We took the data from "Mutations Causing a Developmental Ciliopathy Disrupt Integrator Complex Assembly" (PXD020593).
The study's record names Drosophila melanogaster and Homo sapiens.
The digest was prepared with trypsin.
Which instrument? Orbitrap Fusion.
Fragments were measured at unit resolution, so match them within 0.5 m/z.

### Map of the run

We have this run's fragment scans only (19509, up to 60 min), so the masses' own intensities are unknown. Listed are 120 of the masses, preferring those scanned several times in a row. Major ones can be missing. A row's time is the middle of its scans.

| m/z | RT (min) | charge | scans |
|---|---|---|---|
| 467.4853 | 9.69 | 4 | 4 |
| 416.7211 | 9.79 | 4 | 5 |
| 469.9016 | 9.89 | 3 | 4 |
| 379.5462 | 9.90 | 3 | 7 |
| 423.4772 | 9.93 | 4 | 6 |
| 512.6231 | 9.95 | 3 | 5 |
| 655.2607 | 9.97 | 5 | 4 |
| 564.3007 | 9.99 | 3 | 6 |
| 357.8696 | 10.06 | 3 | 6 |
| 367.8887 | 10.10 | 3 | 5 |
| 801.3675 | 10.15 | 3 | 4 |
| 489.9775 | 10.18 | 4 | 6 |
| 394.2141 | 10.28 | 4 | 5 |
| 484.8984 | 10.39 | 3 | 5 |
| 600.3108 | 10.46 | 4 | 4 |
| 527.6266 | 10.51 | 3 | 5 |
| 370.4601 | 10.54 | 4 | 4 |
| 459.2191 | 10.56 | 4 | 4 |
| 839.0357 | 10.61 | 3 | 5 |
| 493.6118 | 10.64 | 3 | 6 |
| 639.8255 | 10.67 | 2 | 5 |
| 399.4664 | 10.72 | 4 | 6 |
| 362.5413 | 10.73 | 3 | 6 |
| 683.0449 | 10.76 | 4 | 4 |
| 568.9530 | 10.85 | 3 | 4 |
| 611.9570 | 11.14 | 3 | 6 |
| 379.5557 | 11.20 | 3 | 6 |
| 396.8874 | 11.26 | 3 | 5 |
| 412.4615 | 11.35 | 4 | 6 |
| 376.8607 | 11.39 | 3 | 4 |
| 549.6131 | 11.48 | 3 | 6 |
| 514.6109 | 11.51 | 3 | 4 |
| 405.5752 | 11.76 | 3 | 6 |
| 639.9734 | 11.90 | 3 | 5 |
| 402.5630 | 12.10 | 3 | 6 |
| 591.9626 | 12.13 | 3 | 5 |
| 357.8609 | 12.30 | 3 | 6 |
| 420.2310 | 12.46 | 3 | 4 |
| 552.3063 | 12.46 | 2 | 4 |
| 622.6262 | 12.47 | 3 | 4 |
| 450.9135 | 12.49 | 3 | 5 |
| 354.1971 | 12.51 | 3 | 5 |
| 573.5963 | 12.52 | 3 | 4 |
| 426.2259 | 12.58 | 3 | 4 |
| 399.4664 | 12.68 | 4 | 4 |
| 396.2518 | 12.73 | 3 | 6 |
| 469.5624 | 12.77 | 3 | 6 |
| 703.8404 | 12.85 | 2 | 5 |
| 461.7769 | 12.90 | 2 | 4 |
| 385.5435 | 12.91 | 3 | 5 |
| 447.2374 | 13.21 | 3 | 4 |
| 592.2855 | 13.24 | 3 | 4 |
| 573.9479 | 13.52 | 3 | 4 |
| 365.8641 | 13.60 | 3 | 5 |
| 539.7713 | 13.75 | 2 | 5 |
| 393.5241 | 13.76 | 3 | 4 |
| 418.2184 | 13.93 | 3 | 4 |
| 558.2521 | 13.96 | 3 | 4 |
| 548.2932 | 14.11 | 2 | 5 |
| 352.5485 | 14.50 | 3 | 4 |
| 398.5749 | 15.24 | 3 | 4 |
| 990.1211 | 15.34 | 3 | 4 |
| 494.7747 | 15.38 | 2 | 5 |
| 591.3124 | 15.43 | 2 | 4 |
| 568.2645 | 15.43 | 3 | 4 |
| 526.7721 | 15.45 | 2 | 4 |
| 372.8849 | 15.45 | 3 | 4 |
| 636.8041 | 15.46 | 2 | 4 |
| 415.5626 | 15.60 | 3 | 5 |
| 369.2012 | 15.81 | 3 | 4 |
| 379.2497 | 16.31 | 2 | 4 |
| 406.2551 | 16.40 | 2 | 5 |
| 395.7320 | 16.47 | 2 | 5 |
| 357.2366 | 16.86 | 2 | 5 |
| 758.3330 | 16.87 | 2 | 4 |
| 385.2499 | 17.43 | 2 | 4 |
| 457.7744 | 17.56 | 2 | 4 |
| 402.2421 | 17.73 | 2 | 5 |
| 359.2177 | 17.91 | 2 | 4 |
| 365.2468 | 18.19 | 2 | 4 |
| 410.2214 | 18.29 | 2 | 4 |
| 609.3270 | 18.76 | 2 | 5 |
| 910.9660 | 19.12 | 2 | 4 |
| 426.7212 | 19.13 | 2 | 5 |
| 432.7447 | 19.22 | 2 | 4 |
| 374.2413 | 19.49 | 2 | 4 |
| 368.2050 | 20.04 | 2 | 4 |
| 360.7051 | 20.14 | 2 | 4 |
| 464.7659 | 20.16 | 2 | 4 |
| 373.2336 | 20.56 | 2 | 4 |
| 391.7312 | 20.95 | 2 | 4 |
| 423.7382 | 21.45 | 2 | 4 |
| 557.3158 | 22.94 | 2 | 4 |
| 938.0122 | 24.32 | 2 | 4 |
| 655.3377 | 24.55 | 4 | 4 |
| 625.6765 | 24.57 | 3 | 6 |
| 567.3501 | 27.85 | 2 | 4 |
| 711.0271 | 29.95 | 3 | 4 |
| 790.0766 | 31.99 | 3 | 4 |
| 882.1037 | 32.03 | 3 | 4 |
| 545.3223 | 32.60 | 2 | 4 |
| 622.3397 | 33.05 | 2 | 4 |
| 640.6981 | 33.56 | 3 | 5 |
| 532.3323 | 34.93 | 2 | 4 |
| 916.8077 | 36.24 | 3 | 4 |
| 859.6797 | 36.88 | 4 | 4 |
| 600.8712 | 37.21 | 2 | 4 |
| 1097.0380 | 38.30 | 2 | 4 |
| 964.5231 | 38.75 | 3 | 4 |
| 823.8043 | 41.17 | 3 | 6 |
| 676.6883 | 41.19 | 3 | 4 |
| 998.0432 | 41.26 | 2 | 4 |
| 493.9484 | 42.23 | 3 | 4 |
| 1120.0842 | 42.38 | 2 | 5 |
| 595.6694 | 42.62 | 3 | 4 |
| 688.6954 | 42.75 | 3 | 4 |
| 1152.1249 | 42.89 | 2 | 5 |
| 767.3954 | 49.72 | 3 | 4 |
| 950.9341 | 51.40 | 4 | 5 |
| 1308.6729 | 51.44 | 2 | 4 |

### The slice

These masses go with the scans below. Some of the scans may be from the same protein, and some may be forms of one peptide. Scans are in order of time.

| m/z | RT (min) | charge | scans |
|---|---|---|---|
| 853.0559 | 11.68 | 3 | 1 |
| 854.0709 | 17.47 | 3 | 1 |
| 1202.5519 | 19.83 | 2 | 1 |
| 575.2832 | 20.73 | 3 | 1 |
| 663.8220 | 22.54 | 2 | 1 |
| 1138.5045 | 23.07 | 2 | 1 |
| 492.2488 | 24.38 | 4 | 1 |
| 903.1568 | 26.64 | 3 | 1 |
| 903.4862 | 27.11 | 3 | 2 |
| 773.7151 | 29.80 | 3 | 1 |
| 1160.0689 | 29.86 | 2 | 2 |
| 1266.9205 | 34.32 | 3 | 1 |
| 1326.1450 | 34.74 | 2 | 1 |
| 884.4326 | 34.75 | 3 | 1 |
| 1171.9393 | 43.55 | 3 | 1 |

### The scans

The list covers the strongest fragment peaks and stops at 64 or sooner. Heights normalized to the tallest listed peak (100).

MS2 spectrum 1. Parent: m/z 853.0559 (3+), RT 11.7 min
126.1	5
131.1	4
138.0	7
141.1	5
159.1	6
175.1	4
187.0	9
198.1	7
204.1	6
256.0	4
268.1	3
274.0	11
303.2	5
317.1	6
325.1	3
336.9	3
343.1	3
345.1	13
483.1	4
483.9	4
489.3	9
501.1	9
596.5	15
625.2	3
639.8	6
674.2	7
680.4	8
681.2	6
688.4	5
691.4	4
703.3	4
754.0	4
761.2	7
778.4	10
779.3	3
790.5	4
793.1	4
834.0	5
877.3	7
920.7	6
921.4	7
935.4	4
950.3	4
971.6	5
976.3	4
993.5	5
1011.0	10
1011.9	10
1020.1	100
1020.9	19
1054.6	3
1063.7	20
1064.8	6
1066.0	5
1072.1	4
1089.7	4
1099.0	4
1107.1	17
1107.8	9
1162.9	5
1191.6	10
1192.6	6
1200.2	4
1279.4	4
Assignment: ASGESSPTSSSSVDSPTNTSSDSVKR, 99%
Source protein: PH and SEC7 domain-containing protein (Efa6, E1JIT7, Drosophila melanogaster)
Explained peaks: {"131.1": "a2", "159.1": "b2", "175.1": "y1", "198.1": "b3-H2O", "303.2": "y2", "345.1": "b4", "489.3": "y4", "501.1": "b6-H2O", "596.5": "y11^2+", "691.4": "y6", "778.4": "y7", "779.3": "y7 M+1", "790.5": "y15^2+", "834.0": "y16^2+", "971.6": "y19^2+", "993.5": "y9", "1011.0": "y20-H2O^2+", "1020.1": "y20^2+", "1063.7": "y21^2+", "1107.1": "y22^2+", "1191.6": "y11", "1192.6": "y11 M+1", "1200.2": "y24^2+", "1279.4": "b14"}

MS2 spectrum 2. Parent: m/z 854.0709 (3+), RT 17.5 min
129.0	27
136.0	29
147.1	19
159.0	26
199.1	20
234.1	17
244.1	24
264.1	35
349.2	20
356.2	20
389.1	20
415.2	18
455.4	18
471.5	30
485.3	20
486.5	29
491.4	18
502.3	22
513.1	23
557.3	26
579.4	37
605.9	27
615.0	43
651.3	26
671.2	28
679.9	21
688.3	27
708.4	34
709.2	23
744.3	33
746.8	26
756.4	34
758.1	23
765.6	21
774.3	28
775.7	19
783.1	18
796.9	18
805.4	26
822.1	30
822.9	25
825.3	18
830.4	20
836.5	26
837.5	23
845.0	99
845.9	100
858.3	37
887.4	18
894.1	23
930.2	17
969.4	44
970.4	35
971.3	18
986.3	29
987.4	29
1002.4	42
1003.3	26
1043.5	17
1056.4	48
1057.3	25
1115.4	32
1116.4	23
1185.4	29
Assignment: RKADTTTPTANAFESPYTQMDSK, 99%
Source protein: Homeotic protein female sterile (fs(1)h, P13709, Drosophila melanogaster)
Explained peaks: {"129.0": "a1 or y1-H2O", "136.0": "imm(Y)", "147.1": "y1", "234.1": "y2", "349.2": "y3", "356.2": "b3", "485.3": "y8^2+", "579.4": "b11^2+", "605.9": "b12-H2O^2+", "615.0": "b12^2+", "688.3": "b13^2+", "756.4": "b7-H2O", "774.3": "b7", "845.0": "b16^2+", "845.9": "y15^2+", "894.1": "y16^2+", "969.4": "y8", "970.4": "y8 M+1", "1043.5": "b10", "1056.4": "y9", "1057.3": "y9 M+1", "1185.4": "y10"}

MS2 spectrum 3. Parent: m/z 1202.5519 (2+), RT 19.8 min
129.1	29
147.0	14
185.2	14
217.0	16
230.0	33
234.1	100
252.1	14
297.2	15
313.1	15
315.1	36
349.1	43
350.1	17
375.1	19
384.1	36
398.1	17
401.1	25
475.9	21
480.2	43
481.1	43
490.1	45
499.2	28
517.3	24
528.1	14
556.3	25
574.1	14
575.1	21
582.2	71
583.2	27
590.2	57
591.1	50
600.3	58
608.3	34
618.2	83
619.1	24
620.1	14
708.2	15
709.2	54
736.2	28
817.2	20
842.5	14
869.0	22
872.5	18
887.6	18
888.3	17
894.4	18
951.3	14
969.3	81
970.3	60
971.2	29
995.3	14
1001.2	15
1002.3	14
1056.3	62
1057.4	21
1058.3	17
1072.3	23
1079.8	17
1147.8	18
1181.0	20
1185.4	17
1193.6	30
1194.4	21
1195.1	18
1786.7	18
Compared with scan 2, the neutral mass is about 156.10 Da lighter. Shared peaks include that scan's y1, y2, y3, y8, y9 and y10. Moved by the same mass: scan 2's b7 to 618.2 (b6 here).
Assignment: KADTTTPTANAFESPYTQMDSK, 99%
Source protein: Homeotic protein female sterile (fs(1)h, P13709, Drosophila melanogaster)
Explained peaks: {"129.1": "y1-H2O", "147.0": "y1", "217.0": "y2-NH3", "234.1": "y2", "297.2": "b3-H2O", "315.1": "b3", "349.1": "y3", "398.1": "b4-H2O", "480.2": "y4", "499.2": "b5-H2O", "517.3": "b5", "590.2": "y5-H2O or a6", "600.3": "b6-H2O", "608.3": "y5", "618.2": "b6", "619.1": "b6 M+1", "709.2": "y6", "872.5": "y7", "951.3": "y8-H2O", "969.3": "y8", "970.3": "y8 M+1", "995.3": "y18^2+", "1056.3": "y9", "1057.4": "y9 M+1", "1072.3": "b11", "1185.4": "y10", "1193.6": "p-H2O^2+", "1786.7": "y16"}

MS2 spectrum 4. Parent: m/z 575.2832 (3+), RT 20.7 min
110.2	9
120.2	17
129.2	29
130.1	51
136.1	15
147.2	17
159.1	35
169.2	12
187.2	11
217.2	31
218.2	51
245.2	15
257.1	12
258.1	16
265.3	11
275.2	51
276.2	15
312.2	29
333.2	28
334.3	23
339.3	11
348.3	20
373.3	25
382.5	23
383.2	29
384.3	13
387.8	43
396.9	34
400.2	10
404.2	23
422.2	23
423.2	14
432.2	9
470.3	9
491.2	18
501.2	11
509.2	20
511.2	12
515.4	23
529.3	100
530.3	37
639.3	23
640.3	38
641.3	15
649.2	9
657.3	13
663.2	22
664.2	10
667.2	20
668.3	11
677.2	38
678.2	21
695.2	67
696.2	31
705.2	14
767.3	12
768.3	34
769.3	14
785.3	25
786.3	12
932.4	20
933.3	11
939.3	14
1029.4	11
Assignment: HHFSWPFQQPVDAK, 99%
Source protein: Homeotic protein female sterile (fs(1)h, P13709, Drosophila melanogaster)
Explained peaks: {"120.2": "imm(F)", "129.2": "y1-H2O or b2-H2O^2+", "147.2": "y1", "159.1": "imm(W)", "218.2": "y2", "257.1": "b2-H2O", "265.3": "y5^2+", "275.2": "b2", "333.2": "y3", "348.3": "b5^2+", "396.9": "b6^2+", "404.2": "b3-H2O", "422.2": "b3", "432.2": "y4", "470.3": "b7^2+", "491.2": "b4-H2O", "509.2": "b4", "511.2": "y5-H2O", "515.4": "y9^2+", "529.3": "y5", "530.3": "y5 M+1", "639.3": "y6-H2O", "657.3": "y6", "677.2": "b5-H2O", "678.2": "b5-H2O M+1", "695.2": "b5", "696.2": "b5 M+1", "785.3": "y7", "786.3": "y7 M+1", "932.4": "y8", "933.3": "y8 M+1", "939.3": "b7", "1029.4": "y9"}

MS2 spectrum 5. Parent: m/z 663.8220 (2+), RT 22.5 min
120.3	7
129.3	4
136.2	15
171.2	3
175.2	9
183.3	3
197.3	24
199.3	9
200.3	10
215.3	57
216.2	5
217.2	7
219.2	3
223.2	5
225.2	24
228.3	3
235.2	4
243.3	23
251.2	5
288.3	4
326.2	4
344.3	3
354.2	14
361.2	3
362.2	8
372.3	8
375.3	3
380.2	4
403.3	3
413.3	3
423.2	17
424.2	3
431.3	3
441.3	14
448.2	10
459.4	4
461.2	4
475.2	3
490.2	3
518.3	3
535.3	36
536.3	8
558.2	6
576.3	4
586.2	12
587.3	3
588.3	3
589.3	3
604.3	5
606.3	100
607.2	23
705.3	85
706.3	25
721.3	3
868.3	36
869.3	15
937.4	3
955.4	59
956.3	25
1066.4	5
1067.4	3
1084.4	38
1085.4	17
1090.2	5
Assignment: ELESYVASC[+57.0215]LR, 99%
Source protein: Homeotic protein female sterile (fs(1)h, P13709, Drosophila melanogaster)
Explained peaks: {"136.2": "imm(Y)", "175.2": "y1", "215.3": "a2", "225.2": "b2-H2O", "243.3": "b2", "288.3": "y2", "354.2": "b3-H2O", "372.3": "b3", "441.3": "b4-H2O", "448.2": "y3", "459.4": "b4", "518.3": "y4-NH3", "535.3": "y4", "536.3": "y4 M+1", "589.3": "y5-NH3", "604.3": "b5-H2O", "606.3": "y5", "607.2": "y5 M+1", "705.3": "y6", "706.3": "y6 M+1", "721.3": "b6", "868.3": "y7", "869.3": "y7 M+1", "937.4": "y8-H2O", "955.4": "y8", "956.3": "y8 M+1", "1066.4": "y9-H2O", "1084.4": "y9", "1085.4": "y9 M+1"}

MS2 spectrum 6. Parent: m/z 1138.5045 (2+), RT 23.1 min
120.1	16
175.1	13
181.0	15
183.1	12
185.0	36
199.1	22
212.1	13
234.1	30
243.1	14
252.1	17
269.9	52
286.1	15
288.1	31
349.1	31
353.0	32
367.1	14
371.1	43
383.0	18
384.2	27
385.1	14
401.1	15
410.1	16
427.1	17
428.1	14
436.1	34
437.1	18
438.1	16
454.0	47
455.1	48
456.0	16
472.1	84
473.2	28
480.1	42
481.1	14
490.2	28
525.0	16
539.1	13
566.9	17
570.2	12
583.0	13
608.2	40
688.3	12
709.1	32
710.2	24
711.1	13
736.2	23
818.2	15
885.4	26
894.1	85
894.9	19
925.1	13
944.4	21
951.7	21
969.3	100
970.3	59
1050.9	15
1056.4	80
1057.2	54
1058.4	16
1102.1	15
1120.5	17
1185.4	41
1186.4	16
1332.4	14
Against scan 3, this peptide measures about 128.09 Da lighter. Shared peaks include that scan's y2, y3, y4, y5, y6, y8, y9 and y10. Shifted by that mass: that scan's b6 to 490.2 (b5 here), b11 to 944.4 (b10 here).
Assignment: ADTTTPTANAFESPYTQMDSK, 99%
Source protein: Homeotic protein female sterile (fs(1)h, P13709, Drosophila melanogaster)
Explained peaks: {"120.1": "imm(F)", "234.1": "y2", "288.1": "b3", "349.1": "y3", "371.1": "b4-H2O", "472.1": "b5-H2O", "473.2": "b5-H2O M+1", "480.1": "y4", "481.1": "y4 M+1", "490.2": "b5", "608.2": "y5", "688.3": "b7", "709.1": "y6", "894.1": "y16^2+", "944.4": "b10", "969.3": "y8", "970.3": "y8 M+1", "1056.4": "y9", "1057.2": "y9 M+1", "1185.4": "y10", "1186.4": "y10 M+1", "1332.4": "y11"}

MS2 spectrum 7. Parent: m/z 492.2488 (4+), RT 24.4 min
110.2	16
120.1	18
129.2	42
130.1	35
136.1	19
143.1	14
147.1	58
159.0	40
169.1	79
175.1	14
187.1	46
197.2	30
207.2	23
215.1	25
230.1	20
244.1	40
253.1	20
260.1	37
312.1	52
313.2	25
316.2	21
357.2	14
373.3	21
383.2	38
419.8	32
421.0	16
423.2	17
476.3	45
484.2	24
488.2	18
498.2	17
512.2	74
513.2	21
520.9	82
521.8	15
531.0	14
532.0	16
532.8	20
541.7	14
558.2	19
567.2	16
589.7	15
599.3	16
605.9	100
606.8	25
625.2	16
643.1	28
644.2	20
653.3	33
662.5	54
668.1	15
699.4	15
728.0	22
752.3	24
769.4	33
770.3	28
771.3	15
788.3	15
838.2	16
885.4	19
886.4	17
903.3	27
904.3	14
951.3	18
Assignment: PVDAEMLGLHDYHDIIK, 99%
Source protein: Homeotic protein female sterile (fs(1)h, P13709, Drosophila melanogaster)
Explained peaks: {"136.1": "imm(Y)", "147.1": "y1", "169.1": "a2", "187.1": "y3^2+", "197.2": "b2", "260.1": "y2", "312.1": "b3", "373.3": "y3", "383.2": "b4", "484.2": "a5", "488.2": "y4", "512.2": "b5", "513.2": "b5 M+1", "520.9": "y8^2+", "589.7": "b11^2+", "605.9": "y10^2+", "662.5": "y11^2+", "728.0": "y12^2+", "788.3": "y6 or b14-H2O^2+", "885.4": "y15^2+ or y7-H2O", "903.3": "y7", "904.3": "y7 M+1"}

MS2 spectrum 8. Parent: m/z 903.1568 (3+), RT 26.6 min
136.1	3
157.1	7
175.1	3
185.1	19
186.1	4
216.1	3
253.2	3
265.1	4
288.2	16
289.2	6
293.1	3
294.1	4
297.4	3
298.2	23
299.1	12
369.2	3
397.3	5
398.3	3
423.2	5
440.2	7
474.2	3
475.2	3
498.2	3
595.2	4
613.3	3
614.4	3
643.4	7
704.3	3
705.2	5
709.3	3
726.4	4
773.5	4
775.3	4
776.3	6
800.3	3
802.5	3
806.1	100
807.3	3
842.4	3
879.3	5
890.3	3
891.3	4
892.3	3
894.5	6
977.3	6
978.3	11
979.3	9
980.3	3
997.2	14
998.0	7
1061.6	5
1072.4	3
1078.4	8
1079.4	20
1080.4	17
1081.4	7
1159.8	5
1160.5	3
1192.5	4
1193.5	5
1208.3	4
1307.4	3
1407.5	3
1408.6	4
Assignment: YEPPVEPVNGIVQPPVIPPAERPGR, 90%
Source protein: Homeotic protein female sterile (fs(1)h, P13709, Drosophila melanogaster)
Explained peaks: {"157.1": "y1-H2O", "175.1": "y1", "265.1": "a2", "293.1": "b2", "643.4": "y12^2+", "806.1": "y23^3+", "997.2": "y19^2+", "1061.6": "y20^2+", "1159.8": "y22^2+", "1208.3": "y23^2+"}

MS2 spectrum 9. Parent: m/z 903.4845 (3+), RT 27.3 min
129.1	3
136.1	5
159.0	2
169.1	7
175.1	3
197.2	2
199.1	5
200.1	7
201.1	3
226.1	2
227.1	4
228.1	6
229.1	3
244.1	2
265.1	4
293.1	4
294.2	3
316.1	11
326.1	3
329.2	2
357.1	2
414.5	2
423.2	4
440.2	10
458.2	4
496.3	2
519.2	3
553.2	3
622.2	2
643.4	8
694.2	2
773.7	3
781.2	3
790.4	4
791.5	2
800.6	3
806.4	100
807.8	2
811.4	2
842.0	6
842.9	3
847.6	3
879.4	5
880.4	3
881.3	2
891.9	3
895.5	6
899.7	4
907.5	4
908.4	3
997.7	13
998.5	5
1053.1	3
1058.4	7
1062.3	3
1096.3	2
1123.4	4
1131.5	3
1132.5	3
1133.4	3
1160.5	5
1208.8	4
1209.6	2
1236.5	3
Relative to scan 8, this peptide measures about 0.98 Da heavier. Shared peaks include scan 8's b2, y1, y12^2+ and y23^3+.
Assignment: YEPPVEPVN[+0.9840]GIVQPPVIPPAERPGR, 85%
Source protein: Homeotic protein female sterile (fs(1)h, P13709, Drosophila melanogaster)
Explained peaks: {"175.1": "y1", "265.1": "a2", "293.1": "b2", "329.2": "y3", "440.2": "y8^2+", "643.4": "y12^2+", "806.4": "y23^3+", "842.0": "y16^2+", "879.4": "y8", "880.4": "y8 M+1", "899.7": "y17^2+", "997.7": "y19^2+", "1062.3": "y20^2+", "1208.8": "y23^2+"}

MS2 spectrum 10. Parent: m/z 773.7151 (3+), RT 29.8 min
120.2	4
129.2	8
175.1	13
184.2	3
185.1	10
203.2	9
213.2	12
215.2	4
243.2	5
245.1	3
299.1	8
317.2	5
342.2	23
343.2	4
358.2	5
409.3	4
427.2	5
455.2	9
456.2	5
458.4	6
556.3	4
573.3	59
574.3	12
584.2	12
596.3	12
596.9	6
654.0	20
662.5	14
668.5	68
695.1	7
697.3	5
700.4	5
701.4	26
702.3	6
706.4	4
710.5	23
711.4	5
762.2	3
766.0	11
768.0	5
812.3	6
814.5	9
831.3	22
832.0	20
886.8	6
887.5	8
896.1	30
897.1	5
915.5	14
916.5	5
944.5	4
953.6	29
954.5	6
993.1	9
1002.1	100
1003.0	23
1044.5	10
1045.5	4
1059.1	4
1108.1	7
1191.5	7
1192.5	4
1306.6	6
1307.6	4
Assignment: DSNPDEIEIDFETLKPSTLR, 99%
Source protein: Homeotic protein female sterile (fs(1)h, P13709, Drosophila melanogaster)
Explained peaks: {"120.2": "imm(F)", "175.1": "y1", "203.2": "b2", "299.1": "b3-H2O", "317.2": "b3", "573.3": "y5", "574.3": "y5 M+1", "596.3": "y10^2+", "654.0": "y11^2+", "668.5": "y17^3+", "701.4": "y6", "702.3": "y6 M+1", "710.5": "y12^2+", "766.0": "y13-H2O^2+", "814.5": "y7", "831.3": "y14^2+", "896.1": "y15^2+", "915.5": "y8", "916.5": "y8 M+1", "944.5": "y16-H2O^2+", "953.6": "y16^2+", "993.1": "y17-H2O^2+", "1002.1": "y17^2+", "1044.5": "y9", "1045.5": "y9 M+1", "1059.1": "y18^2+", "1191.5": "y10", "1192.5": "y10 M+1", "1306.6": "y11", "1307.6": "y11 M+1"}

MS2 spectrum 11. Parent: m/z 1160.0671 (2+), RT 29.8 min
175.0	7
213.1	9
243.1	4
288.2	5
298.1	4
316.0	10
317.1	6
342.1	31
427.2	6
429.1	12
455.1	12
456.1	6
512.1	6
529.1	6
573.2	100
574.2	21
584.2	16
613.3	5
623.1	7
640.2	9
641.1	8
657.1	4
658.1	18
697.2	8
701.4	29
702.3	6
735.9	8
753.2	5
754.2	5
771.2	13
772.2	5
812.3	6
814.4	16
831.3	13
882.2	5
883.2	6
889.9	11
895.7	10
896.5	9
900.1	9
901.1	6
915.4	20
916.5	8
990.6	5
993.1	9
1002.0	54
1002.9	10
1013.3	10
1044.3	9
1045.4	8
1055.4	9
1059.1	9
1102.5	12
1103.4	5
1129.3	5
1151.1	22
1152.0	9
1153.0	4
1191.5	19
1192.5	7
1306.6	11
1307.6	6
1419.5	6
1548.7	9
The same neutral mass as scan 10, at another charge and at about the same time. Shared peaks include that scan's y6, y7, y8, y10, y11, y14^2+, y17^2+ and y18^2+.
Assignment: DSNPDEIEIDFETLKPSTLR, 99%
Source protein: Homeotic protein female sterile (fs(1)h, P13709, Drosophila melanogaster)
Explained peaks: {"288.2": "y2", "512.1": "b5-NH3", "529.1": "b5", "573.2": "y5", "574.2": "y5 M+1", "640.2": "b6-H2O", "658.1": "b6", "701.4": "y6", "702.3": "y6 M+1", "753.2": "b7-H2O", "771.2": "b7", "772.2": "b7 M+1", "814.4": "y7", "831.3": "y14^2+", "882.2": "b8-H2O", "883.2": "b8-NH3", "900.1": "b8", "901.1": "b8 M+1", "915.4": "y8", "916.5": "y8 M+1", "993.1": "y17-H2O^2+", "1002.0": "y17^2+", "1013.3": "b9", "1059.1": "y18^2+", "1102.5": "y19^2+", "1151.1": "p-H2O^2+", "1191.5": "y10", "1192.5": "y10 M+1", "1306.6": "y11", "1307.6": "y11 M+1", "1548.7": "y13"}

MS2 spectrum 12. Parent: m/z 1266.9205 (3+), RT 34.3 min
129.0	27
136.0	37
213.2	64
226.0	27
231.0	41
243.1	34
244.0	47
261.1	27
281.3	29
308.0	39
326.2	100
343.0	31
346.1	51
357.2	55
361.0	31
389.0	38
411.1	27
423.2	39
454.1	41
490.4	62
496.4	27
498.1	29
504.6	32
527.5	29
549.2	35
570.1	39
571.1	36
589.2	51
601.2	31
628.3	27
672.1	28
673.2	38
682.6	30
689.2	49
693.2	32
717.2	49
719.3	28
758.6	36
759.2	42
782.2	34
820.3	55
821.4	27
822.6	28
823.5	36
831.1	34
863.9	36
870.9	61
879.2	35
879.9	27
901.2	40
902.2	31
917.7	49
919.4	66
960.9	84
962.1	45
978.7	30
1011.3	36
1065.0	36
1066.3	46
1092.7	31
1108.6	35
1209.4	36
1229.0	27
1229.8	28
Assignment: ETIQDFNTMFNNC[+57.0215]YVYNKPGEDVVVMAQTLEK as its M+1 isotope, 70% or ETIQDFNTMFNNC[+57.0215]YVYN[+0.9840]KPGEDVVVMAQTLEK, 5%
The extra dalton could be deamidation or an isotope peak.
Source protein: Homeotic protein female sterile (fs(1)h, P13709, Drosophila melanogaster), if the peptide is right
Explained peaks for the first candidate: {"129.0": "y1-H2O", "136.0": "imm(Y)", "231.0": "b2", "389.0": "y3", "411.1": "y7^2+", "490.4": "y4", "689.2": "y6", "820.3": "y7", "821.4": "y7 M+1", "822.6": "y15^2+", "919.4": "y8", "960.9": "y17^2+", "1229.0": "y21^2+"}

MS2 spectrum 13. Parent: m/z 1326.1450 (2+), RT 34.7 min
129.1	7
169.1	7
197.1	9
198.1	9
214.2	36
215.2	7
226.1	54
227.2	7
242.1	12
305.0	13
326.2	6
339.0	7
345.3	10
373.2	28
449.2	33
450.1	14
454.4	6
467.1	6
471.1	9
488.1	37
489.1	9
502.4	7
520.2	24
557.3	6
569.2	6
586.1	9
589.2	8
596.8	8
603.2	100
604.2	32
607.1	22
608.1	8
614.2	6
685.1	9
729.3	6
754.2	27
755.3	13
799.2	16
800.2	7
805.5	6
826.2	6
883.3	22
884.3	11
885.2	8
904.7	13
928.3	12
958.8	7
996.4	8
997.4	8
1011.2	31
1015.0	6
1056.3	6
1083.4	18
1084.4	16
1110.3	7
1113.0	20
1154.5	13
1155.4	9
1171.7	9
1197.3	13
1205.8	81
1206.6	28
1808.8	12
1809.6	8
Assignment: QIPQFDDPVEQSLASLEFSAGSTGK, 99%
Source protein: Homeotic protein female sterile (fs(1)h, P13709, Drosophila melanogaster)
Explained peaks: {"129.1": "y1-H2O", "214.2": "a2", "242.1": "b2", "305.0": "y3", "339.0": "b3", "449.2": "y5", "467.1": "b4", "520.2": "y6", "586.1": "a5", "589.2": "y7-H2O", "607.1": "y7", "608.1": "y7 M+1", "614.2": "b5", "729.3": "b6", "754.2": "y8", "755.3": "y8 M+1", "826.2": "b7-H2O", "883.3": "y9", "884.3": "y9 M+1", "904.7": "y18^2+", "996.4": "y10", "1083.4": "y11", "1084.4": "y11 M+1", "1154.5": "y12", "1155.4": "y12 M+1", "1205.8": "y23^2+"}

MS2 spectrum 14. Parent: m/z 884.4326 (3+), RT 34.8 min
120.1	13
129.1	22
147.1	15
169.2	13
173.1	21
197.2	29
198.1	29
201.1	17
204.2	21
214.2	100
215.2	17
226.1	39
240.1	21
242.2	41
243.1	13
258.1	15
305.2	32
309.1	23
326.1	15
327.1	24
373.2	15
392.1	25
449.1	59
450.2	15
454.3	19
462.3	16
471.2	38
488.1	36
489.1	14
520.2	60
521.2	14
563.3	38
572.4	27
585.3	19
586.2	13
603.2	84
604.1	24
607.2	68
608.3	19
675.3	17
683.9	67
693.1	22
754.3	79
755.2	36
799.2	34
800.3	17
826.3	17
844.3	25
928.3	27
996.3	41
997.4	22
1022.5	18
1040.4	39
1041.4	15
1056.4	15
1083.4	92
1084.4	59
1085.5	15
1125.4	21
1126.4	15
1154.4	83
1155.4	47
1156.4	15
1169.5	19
Same neutral mass as scan 13, at another charge and at about the same time. Recurring here: that scan's y3, y5, y6, y7, y8, y10, y11 and y12.
Assignment: QIPQFDDPVEQSLASLEFSAGSTGK, 99%
Source protein: Homeotic protein female sterile (fs(1)h, P13709, Drosophila melanogaster)
Explained peaks: {"120.1": "imm(F)", "129.1": "y1-H2O", "147.1": "y1", "204.2": "y2", "214.2": "a2", "242.2": "b2", "305.2": "y3", "392.1": "y4", "449.1": "y5", "520.2": "y6", "521.2": "y6 M+1", "607.2": "y7", "608.3": "y7 M+1", "683.9": "b12-H2O^2+", "693.1": "b12^2+", "754.3": "y8", "755.2": "y8 M+1", "826.3": "b7-H2O", "844.3": "b7", "996.3": "y10", "997.4": "y10 M+1", "1040.4": "b9", "1041.4": "b9 M+1", "1083.4": "y11", "1084.4": "y11 M+1", "1154.4": "y12", "1155.4": "y12 M+1", "1169.5": "b10"}

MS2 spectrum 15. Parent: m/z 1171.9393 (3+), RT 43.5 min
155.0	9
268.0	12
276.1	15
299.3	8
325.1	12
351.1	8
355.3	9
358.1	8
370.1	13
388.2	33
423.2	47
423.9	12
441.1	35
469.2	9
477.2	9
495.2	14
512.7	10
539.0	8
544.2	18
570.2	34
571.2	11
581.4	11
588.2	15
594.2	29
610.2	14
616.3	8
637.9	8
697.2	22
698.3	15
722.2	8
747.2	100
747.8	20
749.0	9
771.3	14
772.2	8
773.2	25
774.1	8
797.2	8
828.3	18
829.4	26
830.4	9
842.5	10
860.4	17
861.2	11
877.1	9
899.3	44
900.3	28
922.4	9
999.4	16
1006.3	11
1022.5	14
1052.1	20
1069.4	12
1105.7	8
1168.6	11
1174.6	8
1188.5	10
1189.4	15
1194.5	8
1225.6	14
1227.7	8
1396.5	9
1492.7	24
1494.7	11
Assignment: [-17.0265]-QDLTFQGSGYNMSPLGVSGVPGLGGLVAGGVAGVAVAK, 90%
Source protein: Homeotic protein female sterile (fs(1)h, P13709, Drosophila melanogaster)
Explained peaks: {"358.1": "y8^2+", "370.1": "y4-H2O", "388.2": "y4", "423.2": "b4-H2O", "441.1": "b4", "469.2": "y5-H2O", "544.2": "y6", "570.2": "b5-H2O", "571.2": "b5-H2O M+1", "588.2": "b5", "747.2": "y18^2+", "771.3": "y9", "772.2": "y9 M+1", "773.2": "b7", "774.1": "b7 M+1", "828.3": "y10", "860.4": "b8", "861.2": "b8 M+1", "899.3": "y11 or b9-H2O", "1052.1": "y25^2+", "1168.6": "y14", "1194.5": "b11", "1225.6": "y15", "1492.7": "y18"}

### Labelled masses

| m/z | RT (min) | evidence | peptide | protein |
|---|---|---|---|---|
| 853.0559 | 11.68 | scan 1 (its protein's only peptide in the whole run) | ASGESSPTSSSSVDSPTNTSSDSVKR | Efa6 (rests on one peptide) |
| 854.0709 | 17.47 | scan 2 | RKADTTTPTANAFESPYTQMDSK | fs(1)h |
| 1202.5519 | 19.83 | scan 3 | KADTTTPTANAFESPYTQMDSK | fs(1)h |
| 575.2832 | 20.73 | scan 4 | HHFSWPFQQPVDAK | fs(1)h |
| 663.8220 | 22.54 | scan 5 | ELESYVASC[+57.0215]LR | fs(1)h |
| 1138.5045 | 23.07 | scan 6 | ADTTTPTANAFESPYTQMDSK | fs(1)h |
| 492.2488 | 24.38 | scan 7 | PVDAEMLGLHDYHDIIK | fs(1)h |
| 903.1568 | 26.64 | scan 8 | YEPPVEPVNGIVQPPVIPPAERPGR | fs(1)h |
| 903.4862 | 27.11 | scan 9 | YEPPVEPVN[+0.9840]GIVQPPVIPPAERPGR | fs(1)h |
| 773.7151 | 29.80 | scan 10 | DSNPDEIEIDFETLKPSTLR | fs(1)h |
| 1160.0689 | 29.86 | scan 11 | DSNPDEIEIDFETLKPSTLR | fs(1)h |
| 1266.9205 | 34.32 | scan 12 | ETIQDFNTMFNNC[+57.0215]YVYNKPGEDVVVMAQTLEK as its M+1 isotope (uncertain) | fs(1)h, if the peptide is right |
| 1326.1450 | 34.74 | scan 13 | QIPQFDDPVEQSLASLEFSAGSTGK | fs(1)h |
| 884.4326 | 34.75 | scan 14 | QIPQFDDPVEQSLASLEFSAGSTGK | fs(1)h |
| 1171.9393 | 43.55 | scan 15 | [-17.0265]-QDLTFQGSGYNMSPLGVSGVPGLGGLVAGGVAGVAVAK | fs(1)h |

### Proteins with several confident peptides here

- Scans 2, 3, 4, 5, 6, 7, 8, 9, 10, 11, 13, 14 and 15: 10 peptides of Homeotic protein female sterile (fs(1)h, P13709, Drosophila melanogaster). These scans cover residues 10-34, 53-66, 400-422, 435-472, 506-522, 988-1018 and 1345-1369 of its 2038 residues. Scan 12 may belong here too.